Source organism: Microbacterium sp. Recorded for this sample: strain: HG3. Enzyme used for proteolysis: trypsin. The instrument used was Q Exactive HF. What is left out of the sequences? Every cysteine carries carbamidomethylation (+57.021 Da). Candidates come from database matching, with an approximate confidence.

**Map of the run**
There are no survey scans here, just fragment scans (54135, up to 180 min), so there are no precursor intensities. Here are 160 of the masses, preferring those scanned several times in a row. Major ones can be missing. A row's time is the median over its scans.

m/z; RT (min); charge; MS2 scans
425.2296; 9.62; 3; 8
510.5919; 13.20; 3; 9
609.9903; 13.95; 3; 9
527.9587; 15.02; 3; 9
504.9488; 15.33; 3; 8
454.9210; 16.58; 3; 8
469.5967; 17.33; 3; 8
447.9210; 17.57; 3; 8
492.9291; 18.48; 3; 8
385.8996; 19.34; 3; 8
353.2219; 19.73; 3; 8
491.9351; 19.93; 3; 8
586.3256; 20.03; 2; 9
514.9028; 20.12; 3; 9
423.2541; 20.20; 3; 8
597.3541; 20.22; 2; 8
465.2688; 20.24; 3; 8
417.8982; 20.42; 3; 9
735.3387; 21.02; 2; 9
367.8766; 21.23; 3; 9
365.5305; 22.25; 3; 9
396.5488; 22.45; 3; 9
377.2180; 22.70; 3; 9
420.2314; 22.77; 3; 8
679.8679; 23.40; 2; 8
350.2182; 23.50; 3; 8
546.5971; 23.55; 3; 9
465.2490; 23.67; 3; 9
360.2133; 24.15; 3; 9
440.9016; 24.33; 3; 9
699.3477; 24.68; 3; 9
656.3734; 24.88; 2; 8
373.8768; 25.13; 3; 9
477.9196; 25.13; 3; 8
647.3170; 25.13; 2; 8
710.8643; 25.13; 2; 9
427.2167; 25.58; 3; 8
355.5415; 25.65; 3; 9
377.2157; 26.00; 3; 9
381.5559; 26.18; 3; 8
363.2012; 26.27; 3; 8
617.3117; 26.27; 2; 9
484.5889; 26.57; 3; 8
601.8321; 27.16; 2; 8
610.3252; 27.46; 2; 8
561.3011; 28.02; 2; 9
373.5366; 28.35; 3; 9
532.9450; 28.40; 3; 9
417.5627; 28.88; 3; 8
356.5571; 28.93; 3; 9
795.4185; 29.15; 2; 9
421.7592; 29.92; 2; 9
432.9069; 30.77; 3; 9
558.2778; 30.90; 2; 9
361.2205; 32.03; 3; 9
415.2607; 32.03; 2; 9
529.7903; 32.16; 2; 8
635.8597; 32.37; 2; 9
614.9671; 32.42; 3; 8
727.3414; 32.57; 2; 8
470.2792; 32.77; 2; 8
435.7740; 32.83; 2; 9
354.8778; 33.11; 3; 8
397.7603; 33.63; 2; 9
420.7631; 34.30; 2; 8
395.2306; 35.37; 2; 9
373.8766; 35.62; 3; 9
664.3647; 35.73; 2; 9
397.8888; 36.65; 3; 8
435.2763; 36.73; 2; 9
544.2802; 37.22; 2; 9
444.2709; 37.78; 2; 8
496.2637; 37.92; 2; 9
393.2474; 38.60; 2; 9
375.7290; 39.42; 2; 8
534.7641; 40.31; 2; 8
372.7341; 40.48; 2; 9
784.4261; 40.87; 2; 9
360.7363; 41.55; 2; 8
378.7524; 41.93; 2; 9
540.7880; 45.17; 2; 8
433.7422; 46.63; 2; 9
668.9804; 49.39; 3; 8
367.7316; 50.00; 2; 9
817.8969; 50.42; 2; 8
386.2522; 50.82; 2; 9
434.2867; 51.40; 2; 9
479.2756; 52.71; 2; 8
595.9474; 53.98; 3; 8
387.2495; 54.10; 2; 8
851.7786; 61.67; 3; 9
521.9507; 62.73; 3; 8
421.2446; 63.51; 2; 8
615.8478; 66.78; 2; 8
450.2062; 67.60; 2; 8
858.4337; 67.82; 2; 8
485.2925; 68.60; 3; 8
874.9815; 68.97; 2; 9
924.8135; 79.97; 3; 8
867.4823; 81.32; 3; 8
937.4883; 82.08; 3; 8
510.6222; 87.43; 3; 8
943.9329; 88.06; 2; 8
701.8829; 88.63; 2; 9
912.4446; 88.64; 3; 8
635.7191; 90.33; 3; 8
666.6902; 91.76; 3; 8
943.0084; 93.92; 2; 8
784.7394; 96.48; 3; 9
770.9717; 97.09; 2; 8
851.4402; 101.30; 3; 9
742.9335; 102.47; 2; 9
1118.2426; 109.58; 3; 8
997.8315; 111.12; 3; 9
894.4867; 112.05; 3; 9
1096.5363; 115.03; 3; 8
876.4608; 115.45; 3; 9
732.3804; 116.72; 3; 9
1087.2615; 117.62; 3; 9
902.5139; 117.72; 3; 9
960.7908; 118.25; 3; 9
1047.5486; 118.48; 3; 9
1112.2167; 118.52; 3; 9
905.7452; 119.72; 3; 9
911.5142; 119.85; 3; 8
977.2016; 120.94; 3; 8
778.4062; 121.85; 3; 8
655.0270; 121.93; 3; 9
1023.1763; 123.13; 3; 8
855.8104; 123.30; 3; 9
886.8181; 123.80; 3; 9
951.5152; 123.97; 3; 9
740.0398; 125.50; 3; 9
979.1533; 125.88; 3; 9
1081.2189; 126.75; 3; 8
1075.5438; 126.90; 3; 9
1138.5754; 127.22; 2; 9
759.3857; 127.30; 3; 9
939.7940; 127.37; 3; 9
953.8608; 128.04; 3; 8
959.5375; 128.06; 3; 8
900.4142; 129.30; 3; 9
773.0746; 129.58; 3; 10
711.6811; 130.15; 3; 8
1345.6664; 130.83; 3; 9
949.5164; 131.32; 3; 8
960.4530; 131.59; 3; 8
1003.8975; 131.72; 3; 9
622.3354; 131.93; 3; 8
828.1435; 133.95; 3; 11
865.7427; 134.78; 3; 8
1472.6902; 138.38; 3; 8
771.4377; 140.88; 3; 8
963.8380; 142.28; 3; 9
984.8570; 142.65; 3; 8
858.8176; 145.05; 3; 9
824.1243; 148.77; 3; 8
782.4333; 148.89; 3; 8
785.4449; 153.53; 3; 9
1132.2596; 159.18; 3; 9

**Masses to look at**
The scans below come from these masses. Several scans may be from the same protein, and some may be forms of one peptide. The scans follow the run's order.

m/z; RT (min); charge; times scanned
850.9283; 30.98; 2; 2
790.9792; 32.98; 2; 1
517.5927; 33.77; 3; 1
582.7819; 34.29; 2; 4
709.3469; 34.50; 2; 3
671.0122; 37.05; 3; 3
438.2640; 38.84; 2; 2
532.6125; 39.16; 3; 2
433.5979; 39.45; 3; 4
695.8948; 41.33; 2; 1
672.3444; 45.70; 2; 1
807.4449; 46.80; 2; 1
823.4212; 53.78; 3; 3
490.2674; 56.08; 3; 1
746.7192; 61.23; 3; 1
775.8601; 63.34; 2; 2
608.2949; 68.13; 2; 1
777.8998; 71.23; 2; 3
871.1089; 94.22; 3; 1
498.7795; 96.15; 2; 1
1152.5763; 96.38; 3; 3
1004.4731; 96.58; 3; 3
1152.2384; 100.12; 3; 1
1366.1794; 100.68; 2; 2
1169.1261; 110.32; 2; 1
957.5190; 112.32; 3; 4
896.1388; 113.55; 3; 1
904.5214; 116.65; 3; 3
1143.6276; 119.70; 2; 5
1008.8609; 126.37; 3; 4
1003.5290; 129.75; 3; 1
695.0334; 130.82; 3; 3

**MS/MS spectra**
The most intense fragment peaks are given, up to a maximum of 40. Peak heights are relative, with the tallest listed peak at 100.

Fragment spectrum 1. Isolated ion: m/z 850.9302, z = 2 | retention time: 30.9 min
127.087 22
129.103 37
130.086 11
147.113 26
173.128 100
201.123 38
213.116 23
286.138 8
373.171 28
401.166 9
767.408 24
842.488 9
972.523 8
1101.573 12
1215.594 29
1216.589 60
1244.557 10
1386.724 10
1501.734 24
Assigned peaks: -
Proposed sequence: unassigned

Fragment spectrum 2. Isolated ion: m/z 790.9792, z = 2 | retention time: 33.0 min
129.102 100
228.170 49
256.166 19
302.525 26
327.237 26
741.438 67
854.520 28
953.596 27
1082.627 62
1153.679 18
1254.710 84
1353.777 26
Assigned peaks:
129.10,y1-H2O
228.17,b2
327.24,b3
741.44,y7
854.52,y8
953.60,y9
1082.63,y10
1153.68,y11
1254.71,y12
1353.78,y13
Proposed sequence: VKVTAEVIGNLRGPK
Est. probability: 99%

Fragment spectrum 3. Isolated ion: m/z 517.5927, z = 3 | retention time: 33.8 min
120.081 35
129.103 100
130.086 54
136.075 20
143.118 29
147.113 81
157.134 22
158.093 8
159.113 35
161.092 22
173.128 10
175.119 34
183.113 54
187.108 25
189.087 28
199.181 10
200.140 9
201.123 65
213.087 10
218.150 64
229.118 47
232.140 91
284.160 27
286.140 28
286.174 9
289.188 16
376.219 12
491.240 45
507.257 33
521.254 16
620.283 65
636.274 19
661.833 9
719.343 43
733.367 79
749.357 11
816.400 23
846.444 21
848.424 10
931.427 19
Assigned peaks:
129.10,y1-H2O
130.09,y1-NH3
136.08,Y immonium
147.11,y1
200.14,y2-H2O
201.12,a2
218.15,y2
229.12,b2
286.14,b3
289.19,y3
376.22,y4
507.26,y5
661.83,y12++
719.34,y7
Proposed sequence: LDGINRYPDMSAAK
Est. probability: 99%

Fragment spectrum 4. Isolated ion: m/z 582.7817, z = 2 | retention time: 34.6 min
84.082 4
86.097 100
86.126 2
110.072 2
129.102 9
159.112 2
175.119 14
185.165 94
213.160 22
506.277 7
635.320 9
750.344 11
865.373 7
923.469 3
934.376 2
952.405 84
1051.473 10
Assigned peaks:
86.10,L/I immonium
175.12,y1
185.17,a2
213.16,b2
506.28,y4
635.32,y5
750.34,y6
865.37,y7
952.41,y8
1051.47,y9
Proposed sequence: IVSDDESMLR
Est. probability: 99%

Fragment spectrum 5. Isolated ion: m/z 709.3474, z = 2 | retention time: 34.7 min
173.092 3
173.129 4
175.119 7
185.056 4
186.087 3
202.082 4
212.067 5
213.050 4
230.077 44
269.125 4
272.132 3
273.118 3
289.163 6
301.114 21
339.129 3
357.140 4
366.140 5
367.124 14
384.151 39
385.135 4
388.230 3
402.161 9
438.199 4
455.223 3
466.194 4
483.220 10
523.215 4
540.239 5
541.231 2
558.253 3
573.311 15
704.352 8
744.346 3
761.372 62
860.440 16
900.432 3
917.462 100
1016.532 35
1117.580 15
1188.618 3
Assigned peaks:
173.09,AT internal
175.12,y1
186.09,NA internal
202.08,a2
212.07,b2-H2O
213.05,b2-NH3
230.08,b2
272.13,y2-NH3
273.12,a3
289.16,y2
301.11,b3
384.15,b4-H2O
385.14,b4-NH3
388.23,y3
402.16,b4
483.22,b5-H2O
540.24,b6-H2O
541.23,b6-NH3
558.25,b6
573.31,y5
704.35,y6
744.35,y7-NH3
761.37,y7
860.44,y8
900.43,y9-NH3
917.46,y9
1016.53,y10
1117.58,y11
1188.62,y12
Proposed sequence: DNATVGVGMGQVNR
Est. probability: 99%

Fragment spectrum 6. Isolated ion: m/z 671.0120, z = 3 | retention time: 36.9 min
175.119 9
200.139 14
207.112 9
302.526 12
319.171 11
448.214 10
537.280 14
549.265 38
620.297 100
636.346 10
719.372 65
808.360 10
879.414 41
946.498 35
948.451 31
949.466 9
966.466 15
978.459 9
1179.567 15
Assigned peaks:
175.12,y1
319.17,y3
448.21,y4
537.28,b6
549.27,y5
620.30,y6
636.35,b7
719.37,y7
879.41,b9
946.50,y9
948.45,b10-H2O
966.47,b10
1179.57,b12
Proposed sequence: VASHAAVNESVNLVATESGR
Est. probability: 99%

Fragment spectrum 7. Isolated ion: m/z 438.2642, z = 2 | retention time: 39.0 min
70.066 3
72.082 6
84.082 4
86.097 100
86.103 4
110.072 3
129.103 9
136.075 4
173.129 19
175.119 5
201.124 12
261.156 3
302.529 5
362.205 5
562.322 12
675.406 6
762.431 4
Assigned peaks:
84.08,K-NH3 immonium
86.10,L/I immonium
129.10,y1-H2O
173.13,a2
201.12,b2
261.16,y2
362.21,y3
562.32,y5
675.41,y6
762.43,y7
Proposed sequence: LSISLTNK
Est. probability: 99%

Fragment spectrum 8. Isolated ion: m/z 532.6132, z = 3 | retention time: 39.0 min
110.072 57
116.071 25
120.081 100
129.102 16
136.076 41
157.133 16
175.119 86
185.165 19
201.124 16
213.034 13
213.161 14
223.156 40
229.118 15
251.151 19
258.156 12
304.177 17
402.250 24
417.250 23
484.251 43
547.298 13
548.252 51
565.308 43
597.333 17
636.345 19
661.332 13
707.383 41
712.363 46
Assigned peaks:
110.07,H immonium
175.12,y1
201.12,ID-CO internal
223.16,a2
229.12,ID internal
251.15,b2
258.16,y2-CH4SO
304.18,b3-H2O
484.25,y4-CH4SO
547.30,b6-H2O
548.25,y4
565.31,b6
597.33,y5-CH4SO
636.35,b7
661.33,y5
707.38,b8
712.36,y6-CH4SO
Proposed sequence: HIAATAAAIDLPEM[+15.9949]R
Est. probability: 99%

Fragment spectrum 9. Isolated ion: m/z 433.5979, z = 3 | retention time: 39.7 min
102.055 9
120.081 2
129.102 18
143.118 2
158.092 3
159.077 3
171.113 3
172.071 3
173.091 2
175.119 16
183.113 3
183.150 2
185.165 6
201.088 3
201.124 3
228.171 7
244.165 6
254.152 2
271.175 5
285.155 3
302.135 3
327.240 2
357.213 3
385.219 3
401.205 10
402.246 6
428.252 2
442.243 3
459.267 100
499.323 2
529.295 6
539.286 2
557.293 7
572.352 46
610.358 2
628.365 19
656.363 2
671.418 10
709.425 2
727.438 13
Against scan 2, this peptide measures about 282.17 Da lighter. The peaks in common include that scan's b2 and b3. Moved by the same mass: scan 2's y7 to 459.27 (y4 here), y8 to 572.35 (y5 here), y9 to 671.42 (y6 here).
Assigned peaks:
102.06,E immonium
143.12,IG-CO internal
158.09,y1-NH3
171.11,IG internal
172.07,GN internal
173.09,TA internal
175.12,y1
183.11,VT-H2O internal
201.09,AE internal
201.12,VT internal
228.17,b2
271.18,y2-NH3
285.16,IGN internal
302.14,TAE internal
327.24,b3
385.22,y3-NH3
401.21,VTAE internal
402.25,y3
442.24,y4-NH3
459.27,y4
499.32,b5
572.35,y5
610.36,b6-H2O
628.37,b6
671.42,y6
709.43,b7-H2O
727.44,b7
Proposed sequence: VKVTAEVIGNLR
Est. probability: 98%

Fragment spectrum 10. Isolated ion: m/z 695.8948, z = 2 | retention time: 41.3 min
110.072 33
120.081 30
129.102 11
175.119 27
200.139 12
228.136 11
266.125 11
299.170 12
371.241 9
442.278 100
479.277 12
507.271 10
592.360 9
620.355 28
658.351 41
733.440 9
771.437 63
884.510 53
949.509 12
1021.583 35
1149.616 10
Assigned peaks:
110.07,H immonium
175.12,y1
228.14,GLG internal
266.13,GAH internal
299.17,b4
371.24,y3
442.28,y4
507.27,b6
592.36,a7
620.36,b7
658.35,y6
733.44,b8
771.44,y7
884.51,y8
949.51,b10
1021.58,y9
Proposed sequence: AGLGAHLITDAPVR
Est. probability: 99%

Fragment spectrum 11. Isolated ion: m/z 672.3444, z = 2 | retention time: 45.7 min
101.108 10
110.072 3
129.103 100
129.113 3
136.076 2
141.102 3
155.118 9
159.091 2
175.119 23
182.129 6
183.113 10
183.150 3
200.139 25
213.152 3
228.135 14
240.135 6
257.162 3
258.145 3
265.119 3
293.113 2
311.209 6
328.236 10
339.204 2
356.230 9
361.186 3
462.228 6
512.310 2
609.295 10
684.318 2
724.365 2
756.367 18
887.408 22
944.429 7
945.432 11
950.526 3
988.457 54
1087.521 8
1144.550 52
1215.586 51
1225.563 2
Assigned peaks:
101.11,a1
129.11,R immonium
175.12,y1
182.13,b2-H2O
183.11,b2-NH3
200.14,b2
228.14,AGV internal
240.14,b3-NH3
257.16,b3
258.15,GVT internal
328.24,a4
339.20,b4-NH3
356.23,b4
361.19,y3
462.23,y4
609.30,y5
756.37,y6
887.41,y7
988.46,y8
1087.52,y9
1144.55,y10
1215.59,y11
Proposed sequence: KAGVTMFFTGER
Est. probability: 99%

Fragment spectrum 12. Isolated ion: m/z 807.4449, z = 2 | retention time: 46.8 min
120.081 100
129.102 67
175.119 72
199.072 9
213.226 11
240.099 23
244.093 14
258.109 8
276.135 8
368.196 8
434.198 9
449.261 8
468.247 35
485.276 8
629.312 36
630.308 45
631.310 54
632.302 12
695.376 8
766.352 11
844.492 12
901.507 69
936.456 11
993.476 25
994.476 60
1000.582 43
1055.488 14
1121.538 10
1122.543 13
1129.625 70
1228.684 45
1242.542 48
Assigned peaks:
175.12,y1
240.10,b2-H2O
258.11,b2
368.20,b3-H2O
468.25,b4-NH3
485.28,b4
695.38,b6-H2O
844.49,y7
901.51,y8
1000.58,y9
1129.63,y10
1228.68,y11
Proposed sequence: QEKVEVGTIVQLDR
Est. probability: 99%
Further peaks fit a co-eluting peptide: ESFQQGAVNFAGSDR [z=2] - y4 434.20, y7 766.35, y9 936.46, y10 993.48, y11 1121.54

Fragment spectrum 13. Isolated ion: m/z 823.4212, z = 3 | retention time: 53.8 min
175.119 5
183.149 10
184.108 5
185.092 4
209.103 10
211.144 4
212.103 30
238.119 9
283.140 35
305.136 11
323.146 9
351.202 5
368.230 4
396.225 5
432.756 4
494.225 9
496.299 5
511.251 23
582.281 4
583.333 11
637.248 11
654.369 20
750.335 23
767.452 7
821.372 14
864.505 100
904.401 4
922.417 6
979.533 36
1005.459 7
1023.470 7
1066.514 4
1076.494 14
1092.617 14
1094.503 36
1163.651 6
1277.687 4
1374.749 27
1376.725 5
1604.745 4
Assigned peaks:
175.12,y1
183.15,PI-CO internal
184.11,NP-CO internal
209.10,b2
211.14,PI internal
212.10,NP internal
283.14,ANP internal
305.14,b3-H2O
323.15,b3
396.23,PNAL internal
432.76,y8++
496.30,y4
511.25,PNALD internal
583.33,y5
637.25,b6
654.37,y6
750.34,b7
767.45,y7
821.37,b8
864.51,y8
922.42,b9
979.53,y9
1005.46,b10-H2O
1023.47,b10
1066.51,a11
1076.49,b11-H2O
1092.62,y10
1094.50,b11
1163.65,y11
1277.69,y12
1374.75,y13
1604.75,b16
Proposed sequence: HANPCGIATTAPNALDPIASAHLR
Est. probability: 99%

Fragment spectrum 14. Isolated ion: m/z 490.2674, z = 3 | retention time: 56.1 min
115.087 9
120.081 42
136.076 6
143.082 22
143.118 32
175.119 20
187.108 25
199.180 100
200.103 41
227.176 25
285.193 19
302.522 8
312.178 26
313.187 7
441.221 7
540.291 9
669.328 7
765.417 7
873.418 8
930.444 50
Assigned peaks:
115.09,AA-CO internal
120.08,F immonium
143.08,AA internal
175.12,y1
199.18,a2
200.10,AAG internal
227.18,b2
312.18,y2
313.19,IAAG internal
441.22,y3
540.29,y4
669.33,y5
873.42,y7
930.44,y8
Proposed sequence: LIAAGLGGFEVEHR
Est. probability: 99%

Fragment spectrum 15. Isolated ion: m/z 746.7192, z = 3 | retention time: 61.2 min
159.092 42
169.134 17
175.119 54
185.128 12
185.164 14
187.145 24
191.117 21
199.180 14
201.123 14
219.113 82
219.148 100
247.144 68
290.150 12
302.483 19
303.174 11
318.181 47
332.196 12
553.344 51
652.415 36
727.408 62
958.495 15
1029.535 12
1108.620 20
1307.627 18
Assigned peaks:
175.12,y1
185.13,AL internal
191.12,FA-CO internal
201.12,LS internal
219.11,FA internal
219.15,a2
247.14,b2
290.15,FAA internal
303.17,y2
318.18,b3
727.41,y6
958.50,y9
1029.54,y10
1307.63,y12
Proposed sequence: VFAALSDVKYDASGSPVVEQR
Est. probability: 90%

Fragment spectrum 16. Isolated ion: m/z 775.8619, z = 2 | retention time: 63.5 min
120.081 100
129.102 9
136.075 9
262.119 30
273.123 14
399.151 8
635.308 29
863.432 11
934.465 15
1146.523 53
Assigned peaks:
120.08,F immonium
262.12,FN internal
273.12,b2-H2O
399.15,PDAD internal
635.31,y6
863.43,y8
934.47,y9
1146.52,y11
Proposed sequence: [+42.0106]-TFNPDADISGNTTR
Est. probability: 70%
Alternative assignments: [+42.0106]-TFNPDADLSGNTTR (confidence 20%)

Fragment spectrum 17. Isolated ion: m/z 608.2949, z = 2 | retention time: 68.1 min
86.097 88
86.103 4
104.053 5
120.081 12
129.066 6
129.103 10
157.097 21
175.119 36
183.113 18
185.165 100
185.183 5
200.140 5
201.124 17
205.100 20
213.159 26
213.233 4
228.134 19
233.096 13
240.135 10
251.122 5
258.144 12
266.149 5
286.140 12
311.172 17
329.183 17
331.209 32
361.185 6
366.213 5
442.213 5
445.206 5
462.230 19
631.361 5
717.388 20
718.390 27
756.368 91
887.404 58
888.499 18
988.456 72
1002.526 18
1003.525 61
Compared with scan 11, the neutral mass is about 128.10 Da lighter. Recurring here: that scan's y1, y3, y4, y6, y7 and y8. Shifted by that mass: that scan's b3 to 129.07 (b2 here), b4 to 228.13 (b3 here).
Assigned peaks:
104.05,M immonium
120.08,F immonium
129.07,b2
129.10,GV-CO internal
157.10,GV internal
175.12,y1
183.11,VT-H2O internal
200.14,a3
201.12,VT internal
205.10,TM-CO internal
228.13,b3
233.10,TM internal
240.14,GVT-H2O internal
258.14,GVT internal
311.17,b4-H2O
329.18,b4
361.19,y3
442.21,b5-H2O
445.21,y4-NH3
462.23,y4
756.37,y6
887.40,y7
988.46,y8
Proposed sequence: AGVTMFFTGER
Est. probability: 99%

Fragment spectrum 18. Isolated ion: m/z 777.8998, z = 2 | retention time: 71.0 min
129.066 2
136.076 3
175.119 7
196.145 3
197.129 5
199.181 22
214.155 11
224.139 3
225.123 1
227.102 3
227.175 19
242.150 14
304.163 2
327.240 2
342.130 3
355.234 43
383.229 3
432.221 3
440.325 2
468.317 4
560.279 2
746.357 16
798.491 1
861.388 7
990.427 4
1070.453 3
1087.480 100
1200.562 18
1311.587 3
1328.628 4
Assigned peaks:
175.12,y1
199.18,a2
214.16,LQ-CO internal
227.10,PE internal
227.18,b2
242.15,LQ internal
304.16,y2
327.24,a3
342.13,PED internal
355.23,b3
432.22,y3
440.33,a4
468.32,b4
560.28,y4
746.36,y5
861.39,y6
990.43,y7
1070.45,y8-NH3
1087.48,y8
1200.56,y9
1311.59,y10-NH3
1328.63,y10
Proposed sequence: LLQLPEDWQQER
Est. probability: 99%

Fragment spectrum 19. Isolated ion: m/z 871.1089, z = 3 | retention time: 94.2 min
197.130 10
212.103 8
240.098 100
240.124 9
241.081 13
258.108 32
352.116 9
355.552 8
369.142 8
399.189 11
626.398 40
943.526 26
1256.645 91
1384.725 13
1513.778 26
Assigned peaks:
197.13,PV internal
240.10,b2-H2O
241.08,b2-NH3
258.11,b2
369.14,b3-H2O
399.19,PVSD internal
626.40,y5
943.53,y7
1256.65,y10
1384.73,y11
1513.78,y12
Proposed sequence: EQEPVSDTLVEKPTDWMPQLLR
Est. probability: 70%
Alternative assignments: EQEPVSDTIVEKPTDWMPQLLR (confidence 20%)

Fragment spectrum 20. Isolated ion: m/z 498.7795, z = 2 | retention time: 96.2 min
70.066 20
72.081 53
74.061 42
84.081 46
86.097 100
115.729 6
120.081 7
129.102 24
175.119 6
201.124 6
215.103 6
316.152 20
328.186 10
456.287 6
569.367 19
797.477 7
Assigned peaks: -
Proposed sequence: no peptide assigned

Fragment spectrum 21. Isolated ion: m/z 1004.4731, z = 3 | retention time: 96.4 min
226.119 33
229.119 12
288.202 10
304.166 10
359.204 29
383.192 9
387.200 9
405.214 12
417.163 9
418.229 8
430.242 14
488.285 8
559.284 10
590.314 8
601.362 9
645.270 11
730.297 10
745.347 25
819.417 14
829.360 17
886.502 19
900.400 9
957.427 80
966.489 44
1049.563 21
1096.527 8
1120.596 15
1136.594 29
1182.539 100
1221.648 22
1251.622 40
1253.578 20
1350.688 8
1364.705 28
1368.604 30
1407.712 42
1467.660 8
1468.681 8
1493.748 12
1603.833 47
Assigned peaks:
226.12,PQ internal
359.20,y3
383.19,VDAP internal
430.24,y4
559.28,y5
730.30,b7
745.35,y7
900.40,b9
957.43,y9
1096.53,b11-H2O
1182.54,y11
1253.58,y12
1368.60,y13
1467.66,y14
Proposed sequence: ASDAEQQVATLTSELVDAPQPDGEEAPSR
Est. probability: 90%
Further peaks fit a co-eluting peptide: VETDAELDGIFSAATAAAEK [z=2] - b2 229.12, y4 418.23, y6 590.31, b6 645.27, y9 819.42, y10 966.49, y12 1136.59, y13 1251.62, y14 1364.71, y15 1493.75

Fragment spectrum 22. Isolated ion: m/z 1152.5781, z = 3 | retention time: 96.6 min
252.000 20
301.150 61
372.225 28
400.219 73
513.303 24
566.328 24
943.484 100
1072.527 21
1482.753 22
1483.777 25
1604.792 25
Assigned peaks:
301.15,b4
372.23,a5
400.22,b5
513.30,b6
566.33,b7-H2O
943.48,y9
1072.53,y10
1604.79,y16
Proposed sequence: TGAAVIALMEVDPANIHM[+15.9949]YGAAAVEPLEGSDAVR selected as M+1
Est. probability: 30%
Alternative assignments: TGAAVIALM[+15.9949]EVDPANIHMYGAAAVEPLEGSDAVR selected as M+1 (confidence 30%); other (confidence 40%)

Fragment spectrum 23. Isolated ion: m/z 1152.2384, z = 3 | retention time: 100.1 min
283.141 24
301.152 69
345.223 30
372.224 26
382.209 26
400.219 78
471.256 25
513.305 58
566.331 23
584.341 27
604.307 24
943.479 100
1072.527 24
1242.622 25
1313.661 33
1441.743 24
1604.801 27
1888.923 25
Assigned peaks:
283.14,b4-H2O
301.15,b4
345.22,y3
372.22,a5
382.21,b5-H2O
400.22,b5
513.31,b6
566.33,b7-H2O
584.34,b7
604.31,y6
943.48,y9
1072.53,y10
1242.62,y12
1313.66,y13
1441.74,y15
1604.80,y16
Proposed sequence: TGAAVIALM[+15.9949]EVDPANIHMYGAAAVEPLEGSDAVR
Est. probability: 50%
Alternative assignments: TGAAVIALMEVDPANIHM[+15.9949]YGAAAVEPLEGSDAVR (confidence 40%)

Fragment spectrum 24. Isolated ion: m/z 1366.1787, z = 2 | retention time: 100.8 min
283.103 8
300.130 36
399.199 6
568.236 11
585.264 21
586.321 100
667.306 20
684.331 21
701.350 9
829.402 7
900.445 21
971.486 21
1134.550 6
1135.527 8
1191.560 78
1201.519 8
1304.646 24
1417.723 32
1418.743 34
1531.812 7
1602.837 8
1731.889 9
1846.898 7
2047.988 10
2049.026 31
Assigned peaks:
283.10,b3-NH3
300.13,b3
399.20,b4
568.24,b6-NH3
585.26,b6
586.32,y5
667.31,b7-NH3
684.33,b7
701.35,y6
829.40,y7
900.45,y8
971.49,y9
1134.55,y10
1191.56,y11
1201.52,b12
1304.65,y12
1417.72,y13
2047.99,y19
Proposed sequence: NGQVDAVTTDEAILIGYAAQDPDNLK
Est. probability: 99%

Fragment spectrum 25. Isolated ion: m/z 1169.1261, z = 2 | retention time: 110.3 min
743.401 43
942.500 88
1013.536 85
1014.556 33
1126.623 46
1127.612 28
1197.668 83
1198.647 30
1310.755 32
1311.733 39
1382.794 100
Assigned peaks:
743.40,y7
942.50,y10
1013.54,y11
1126.62,y12
1197.67,y13
1310.76,y14
Proposed sequence: VQDEGSQLVALALAGAAPITAGER
Est. probability: 90%

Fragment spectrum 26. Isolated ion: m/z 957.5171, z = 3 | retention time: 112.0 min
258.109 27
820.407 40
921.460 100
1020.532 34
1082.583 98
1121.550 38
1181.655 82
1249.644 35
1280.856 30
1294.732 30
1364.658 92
Assigned peaks:
820.41,y8
921.46,y9
1020.53,y10
1082.58,b11
1121.55,y11
1181.66,b12
1249.64,y13
1294.73,b13
1364.66,y14
Proposed sequence: AAQGEKIELAAVLLVDGATVTTDADSLAK
Est. probability: 90%

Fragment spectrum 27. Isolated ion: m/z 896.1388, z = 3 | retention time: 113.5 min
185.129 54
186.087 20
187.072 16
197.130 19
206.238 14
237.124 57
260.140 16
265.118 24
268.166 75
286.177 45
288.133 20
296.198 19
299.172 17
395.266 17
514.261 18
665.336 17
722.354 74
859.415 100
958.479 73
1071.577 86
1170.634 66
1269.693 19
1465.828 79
Assigned peaks:
185.13,b2
186.09,NA internal
187.07,GE internal
197.13,PV internal
237.12,TY-CO internal
260.14,TW-CO internal
265.12,TY internal
268.17,b3-H2O
286.18,b3
288.13,TW internal
296.20,PVV internal
395.27,PVVV internal
665.34,y6
722.35,y7
859.42,y8
958.48,y9
1071.58,y10
1170.63,y11
1269.69,y12
1465.83,y14
Proposed sequence: LATYTWGELDAPVVVIVHGFASNAR
Est. probability: 90%

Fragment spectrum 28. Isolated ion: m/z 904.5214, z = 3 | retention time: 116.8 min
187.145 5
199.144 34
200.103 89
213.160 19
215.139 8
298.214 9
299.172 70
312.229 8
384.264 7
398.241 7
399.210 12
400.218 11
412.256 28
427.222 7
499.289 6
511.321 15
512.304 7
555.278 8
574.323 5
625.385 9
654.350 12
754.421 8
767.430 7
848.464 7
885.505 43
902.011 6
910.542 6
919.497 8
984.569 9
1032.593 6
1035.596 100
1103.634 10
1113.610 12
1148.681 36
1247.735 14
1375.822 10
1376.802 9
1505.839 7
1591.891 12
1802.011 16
Assigned peaks:
187.15,LT-CO internal
200.10,b2
213.16,VL internal
215.14,LT internal
299.17,b3
312.23,VLV internal
384.26,a4
399.21,y3
400.22,LTNA internal
412.26,b4
427.22,PLSE internal
511.32,b5
555.28,PLSEQ internal
625.39,y5
654.35,PLSEQV internal
754.42,y6
910.54,b9
1035.60,y9
1103.63,b11-NH3
1148.68,y10
1247.74,y11
1375.82,y12
1591.89,y14
1802.01,y16
Proposed sequence: AQVLVLTNAPLSEQVLPALELLSHR
Est. probability: 99%

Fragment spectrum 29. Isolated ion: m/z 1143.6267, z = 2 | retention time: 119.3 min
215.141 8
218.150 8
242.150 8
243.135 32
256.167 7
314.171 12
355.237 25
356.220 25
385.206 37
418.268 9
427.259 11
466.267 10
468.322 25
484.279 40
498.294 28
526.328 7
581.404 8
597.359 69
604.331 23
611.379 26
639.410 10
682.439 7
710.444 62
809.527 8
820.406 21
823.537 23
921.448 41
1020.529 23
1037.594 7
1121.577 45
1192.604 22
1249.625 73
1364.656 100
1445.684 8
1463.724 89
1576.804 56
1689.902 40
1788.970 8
Compared with scan 26, the neutral mass is about 584.29 Da lighter. The peaks in common include scan 26's y8, y9, y10, y13 and y14. Shifted by that mass: that scan's b11 to 498.29 (b5 here), b12 to 597.36 (b6 here), b13 to 710.44 (b7 here).
Assigned peaks:
215.14,a2
218.15,y2
242.15,AAV internal
243.14,b2
256.17,LAA internal
314.17,ELA internal
355.24,LAAV internal
356.22,b3
385.21,ELAA internal
418.27,y4
427.26,b4
498.29,b5
597.36,b6
604.33,y6
710.44,b7
820.41,y8
823.54,b8
921.45,y9
1020.53,y10
1121.58,y11
1192.60,y12
1249.63,y13
1364.66,y14
1445.68,y15-H2O
1463.72,y15
1576.80,y16
1689.90,y17
1788.97,y18
Proposed sequence: IELAAVLLVDGATVTTDADSLAK
Est. probability: 99%

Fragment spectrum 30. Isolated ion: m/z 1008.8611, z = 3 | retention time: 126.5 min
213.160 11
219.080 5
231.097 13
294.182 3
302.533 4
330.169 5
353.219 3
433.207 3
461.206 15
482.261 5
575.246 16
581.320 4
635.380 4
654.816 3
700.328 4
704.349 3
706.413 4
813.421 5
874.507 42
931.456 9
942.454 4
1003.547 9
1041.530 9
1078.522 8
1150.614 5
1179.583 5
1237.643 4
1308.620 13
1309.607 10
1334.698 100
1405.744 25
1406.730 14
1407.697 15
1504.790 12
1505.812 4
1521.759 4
Assigned peaks:
213.16,VI internal
219.08,b2
231.10,TE internal
294.18,y2
330.17,TEV internal
353.22,PAAL internal
461.21,PSFE internal
482.26,PAALE internal
575.25,b5
635.38,y5
654.82,b11++
704.35,b12++
706.41,y6
874.51,y8
931.46,b8
1003.55,y9
1078.52,b9
1150.61,y10
1179.58,b10
1237.64,y11
1308.62,b11
1334.70,y12
1405.74,y13
1407.70,b12
1504.79,y14
Proposed sequence: M[+15.9949]AENLKDIFTEVIVAPSFEPAALEVFK
Est. probability: 99%

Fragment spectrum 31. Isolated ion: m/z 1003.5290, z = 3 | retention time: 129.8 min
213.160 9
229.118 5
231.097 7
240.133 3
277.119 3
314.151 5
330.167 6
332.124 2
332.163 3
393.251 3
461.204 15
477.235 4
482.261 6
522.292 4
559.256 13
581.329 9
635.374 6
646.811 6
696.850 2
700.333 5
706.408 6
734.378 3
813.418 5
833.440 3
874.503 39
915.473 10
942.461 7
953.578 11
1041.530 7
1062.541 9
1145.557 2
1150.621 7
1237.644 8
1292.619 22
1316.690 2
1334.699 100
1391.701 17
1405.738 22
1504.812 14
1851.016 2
Relative to scan 30, the neutral mass is about 16.00 Da lighter. Shared peaks include that scan's y5, y6, y8, y10, y11, y12, y13 and y14. Shifted by that mass, divided by the ion's charge: scan 30's b5 to 559.26, b8 to 915.47, b9 to 1062.54, b11 to 1292.62, b11++ to 646.81.
Assigned peaks:
213.16,VI internal
229.12,DI internal
231.10,TE internal
240.13,PAA internal
277.12,FE internal
314.15,PSF-H2O internal
330.17,TEV internal
332.12,b3
332.16,PSF internal
393.25,y3
461.20,PSFE internal
477.24,DIFT internal
482.26,PAALE internal
522.29,y4
559.26,b5
581.33,PAALEV internal
635.37,y5
646.81,b11++
706.41,y6
874.50,y8
915.47,b8
1062.54,b9
1145.56,b10-H2O
1150.62,y10
1237.64,y11
1292.62,b11
1316.69,y12-H2O
1334.70,y12
1391.70,b12
1405.74,y13
1504.81,y14
Proposed sequence: MAENLKDIFTEVIVAPSFEPAALEVFK
Est. probability: 99%

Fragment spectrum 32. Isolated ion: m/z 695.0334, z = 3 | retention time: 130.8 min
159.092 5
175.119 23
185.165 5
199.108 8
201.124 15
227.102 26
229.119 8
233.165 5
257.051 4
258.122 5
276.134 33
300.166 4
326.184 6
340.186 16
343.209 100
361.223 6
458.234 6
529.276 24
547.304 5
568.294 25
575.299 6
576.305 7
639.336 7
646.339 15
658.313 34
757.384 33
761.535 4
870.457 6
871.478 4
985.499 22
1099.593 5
Assigned peaks:
159.09,W immonium
175.12,y1
199.11,PE-CO internal
201.12,LD-CO internal
227.10,PE internal
229.12,LD internal
258.12,b3-H2O
276.13,b3
326.18,y3-NH3
340.19,PEI internal
343.21,y3
458.23,y4
529.28,y5
547.30,a5
568.29,PEILD internal
575.30,b5
646.34,b6
658.31,y6
757.38,y7
870.46,y8
985.50,b9
Proposed sequence: AGFIWAPEILDIVEADPAR
Est. probability: 99%

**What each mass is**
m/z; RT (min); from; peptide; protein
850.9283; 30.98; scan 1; unknown; -
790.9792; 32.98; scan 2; VKVTAEVIGNLRGPK; rplU
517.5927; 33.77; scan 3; LDGINRYPDMSAAK; -
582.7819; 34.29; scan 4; IVSDDESMLR; -
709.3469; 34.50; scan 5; DNATVGVGMGQVNR; purH
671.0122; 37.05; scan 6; VASHAAVNESVNLVATESGR; rRNA small subunit methyltransferase B (A0AAD3X637)
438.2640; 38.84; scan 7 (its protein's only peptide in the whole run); LSISLTNK; DUF4232 domain-containing protein (A0A4Y4BCJ1) (rests on one peptide)
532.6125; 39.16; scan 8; HIAATAAAIDLPEM[+15.9949]R; Alanine racemase (A0A4Y4B844)
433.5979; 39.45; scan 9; VKVTAEVIGNLR; rplU
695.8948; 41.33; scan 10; AGLGAHLITDAPVR; -
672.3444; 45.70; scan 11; KAGVTMFFTGER; purH
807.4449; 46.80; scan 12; QEKVEVGTIVQLDR; rplU
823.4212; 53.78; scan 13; HANPCGIATTAPNALDPIASAHLR; purH
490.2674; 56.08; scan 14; LIAAGLGGFEVEHR; -
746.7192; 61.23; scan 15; VFAALSDVKYDASGSPVVEQR; -
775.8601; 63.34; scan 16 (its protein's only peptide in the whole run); [+42.0106]-TFNPDADISGNTTR (I or L uncertain); Neutral zinc metallopeptidase (A0ACD4B798) (rests on one peptide)
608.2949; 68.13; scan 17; AGVTMFFTGER; purH
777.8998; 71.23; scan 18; LLQLPEDWQQER; purH
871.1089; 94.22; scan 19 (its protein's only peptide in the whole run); EQEPVSDTLVEKPTDWMPQLLR (I or L uncertain); Septum formation initiator family protein (A0ACD4B2S6) (rests on one peptide)
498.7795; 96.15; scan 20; unknown; -
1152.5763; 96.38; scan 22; TGAAVIALMEVDPANIHM[+15.9949]YGAAAVEPLEGSDAVR selected as M+1 (only a guess); -
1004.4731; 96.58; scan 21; ASDAEQQVATLTSELVDAPQPDGEEAPSR; -
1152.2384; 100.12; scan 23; TGAAVIALM[+15.9949]EVDPANIHMYGAAAVEPLEGSDAVR (site uncertain); -
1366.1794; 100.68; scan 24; NGQVDAVTTDEAILIGYAAQDPDNLK; -
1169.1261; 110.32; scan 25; VQDEGSQLVALALAGAAPITAGER; rRNA small subunit methyltransferase B (A0AAD3X637)
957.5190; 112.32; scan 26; AAQGEKIELAAVLLVDGATVTTDADSLAK; rplU
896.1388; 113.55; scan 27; LATYTWGELDAPVVVIVHGFASNAR; -
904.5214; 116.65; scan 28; AQVLVLTNAPLSEQVLPALELLSHR; Response regulator transcription factor (A0AAJ5V768)
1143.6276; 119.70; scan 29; IELAAVLLVDGATVTTDADSLAK; rplU
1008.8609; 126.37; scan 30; M[+15.9949]AENLKDIFTEVIVAPSFEPAALEVFK; purH
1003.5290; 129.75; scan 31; MAENLKDIFTEVIVAPSFEPAALEVFK; purH
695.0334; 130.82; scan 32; AGFIWAPEILDIVEADPAR; -

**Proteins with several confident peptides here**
- Scans 2, 9, 12, 26 and 29: 5 peptides of 50S ribosomal protein L21 (rplU, A0ACD4BAA8, Microbacterium maritypicum). These scans cover residues 12-25 and 28-71 of its 102 residues.
- Scans 5, 11, 13, 17, 18, 30 and 31: 6 peptides of Bifunctional phosphoribosylaminoimidazolecarboxamide formyltransferase/IMP cyclohydrolase (purH, A0ACD4B8Z2, Microbacterium maritypicum). These scans cover residues 290-313, 337-363, 370-381, 446-459 and 520-531 of its 535 residues.
- Scans 6 and 25: 2 peptides of rRNA small subunit methyltransferase B (F6W70_08435, A0AAD3X637, Microbacterium maritypicum). These scans cover residues 92-111 and 230-253 of its 462 residues.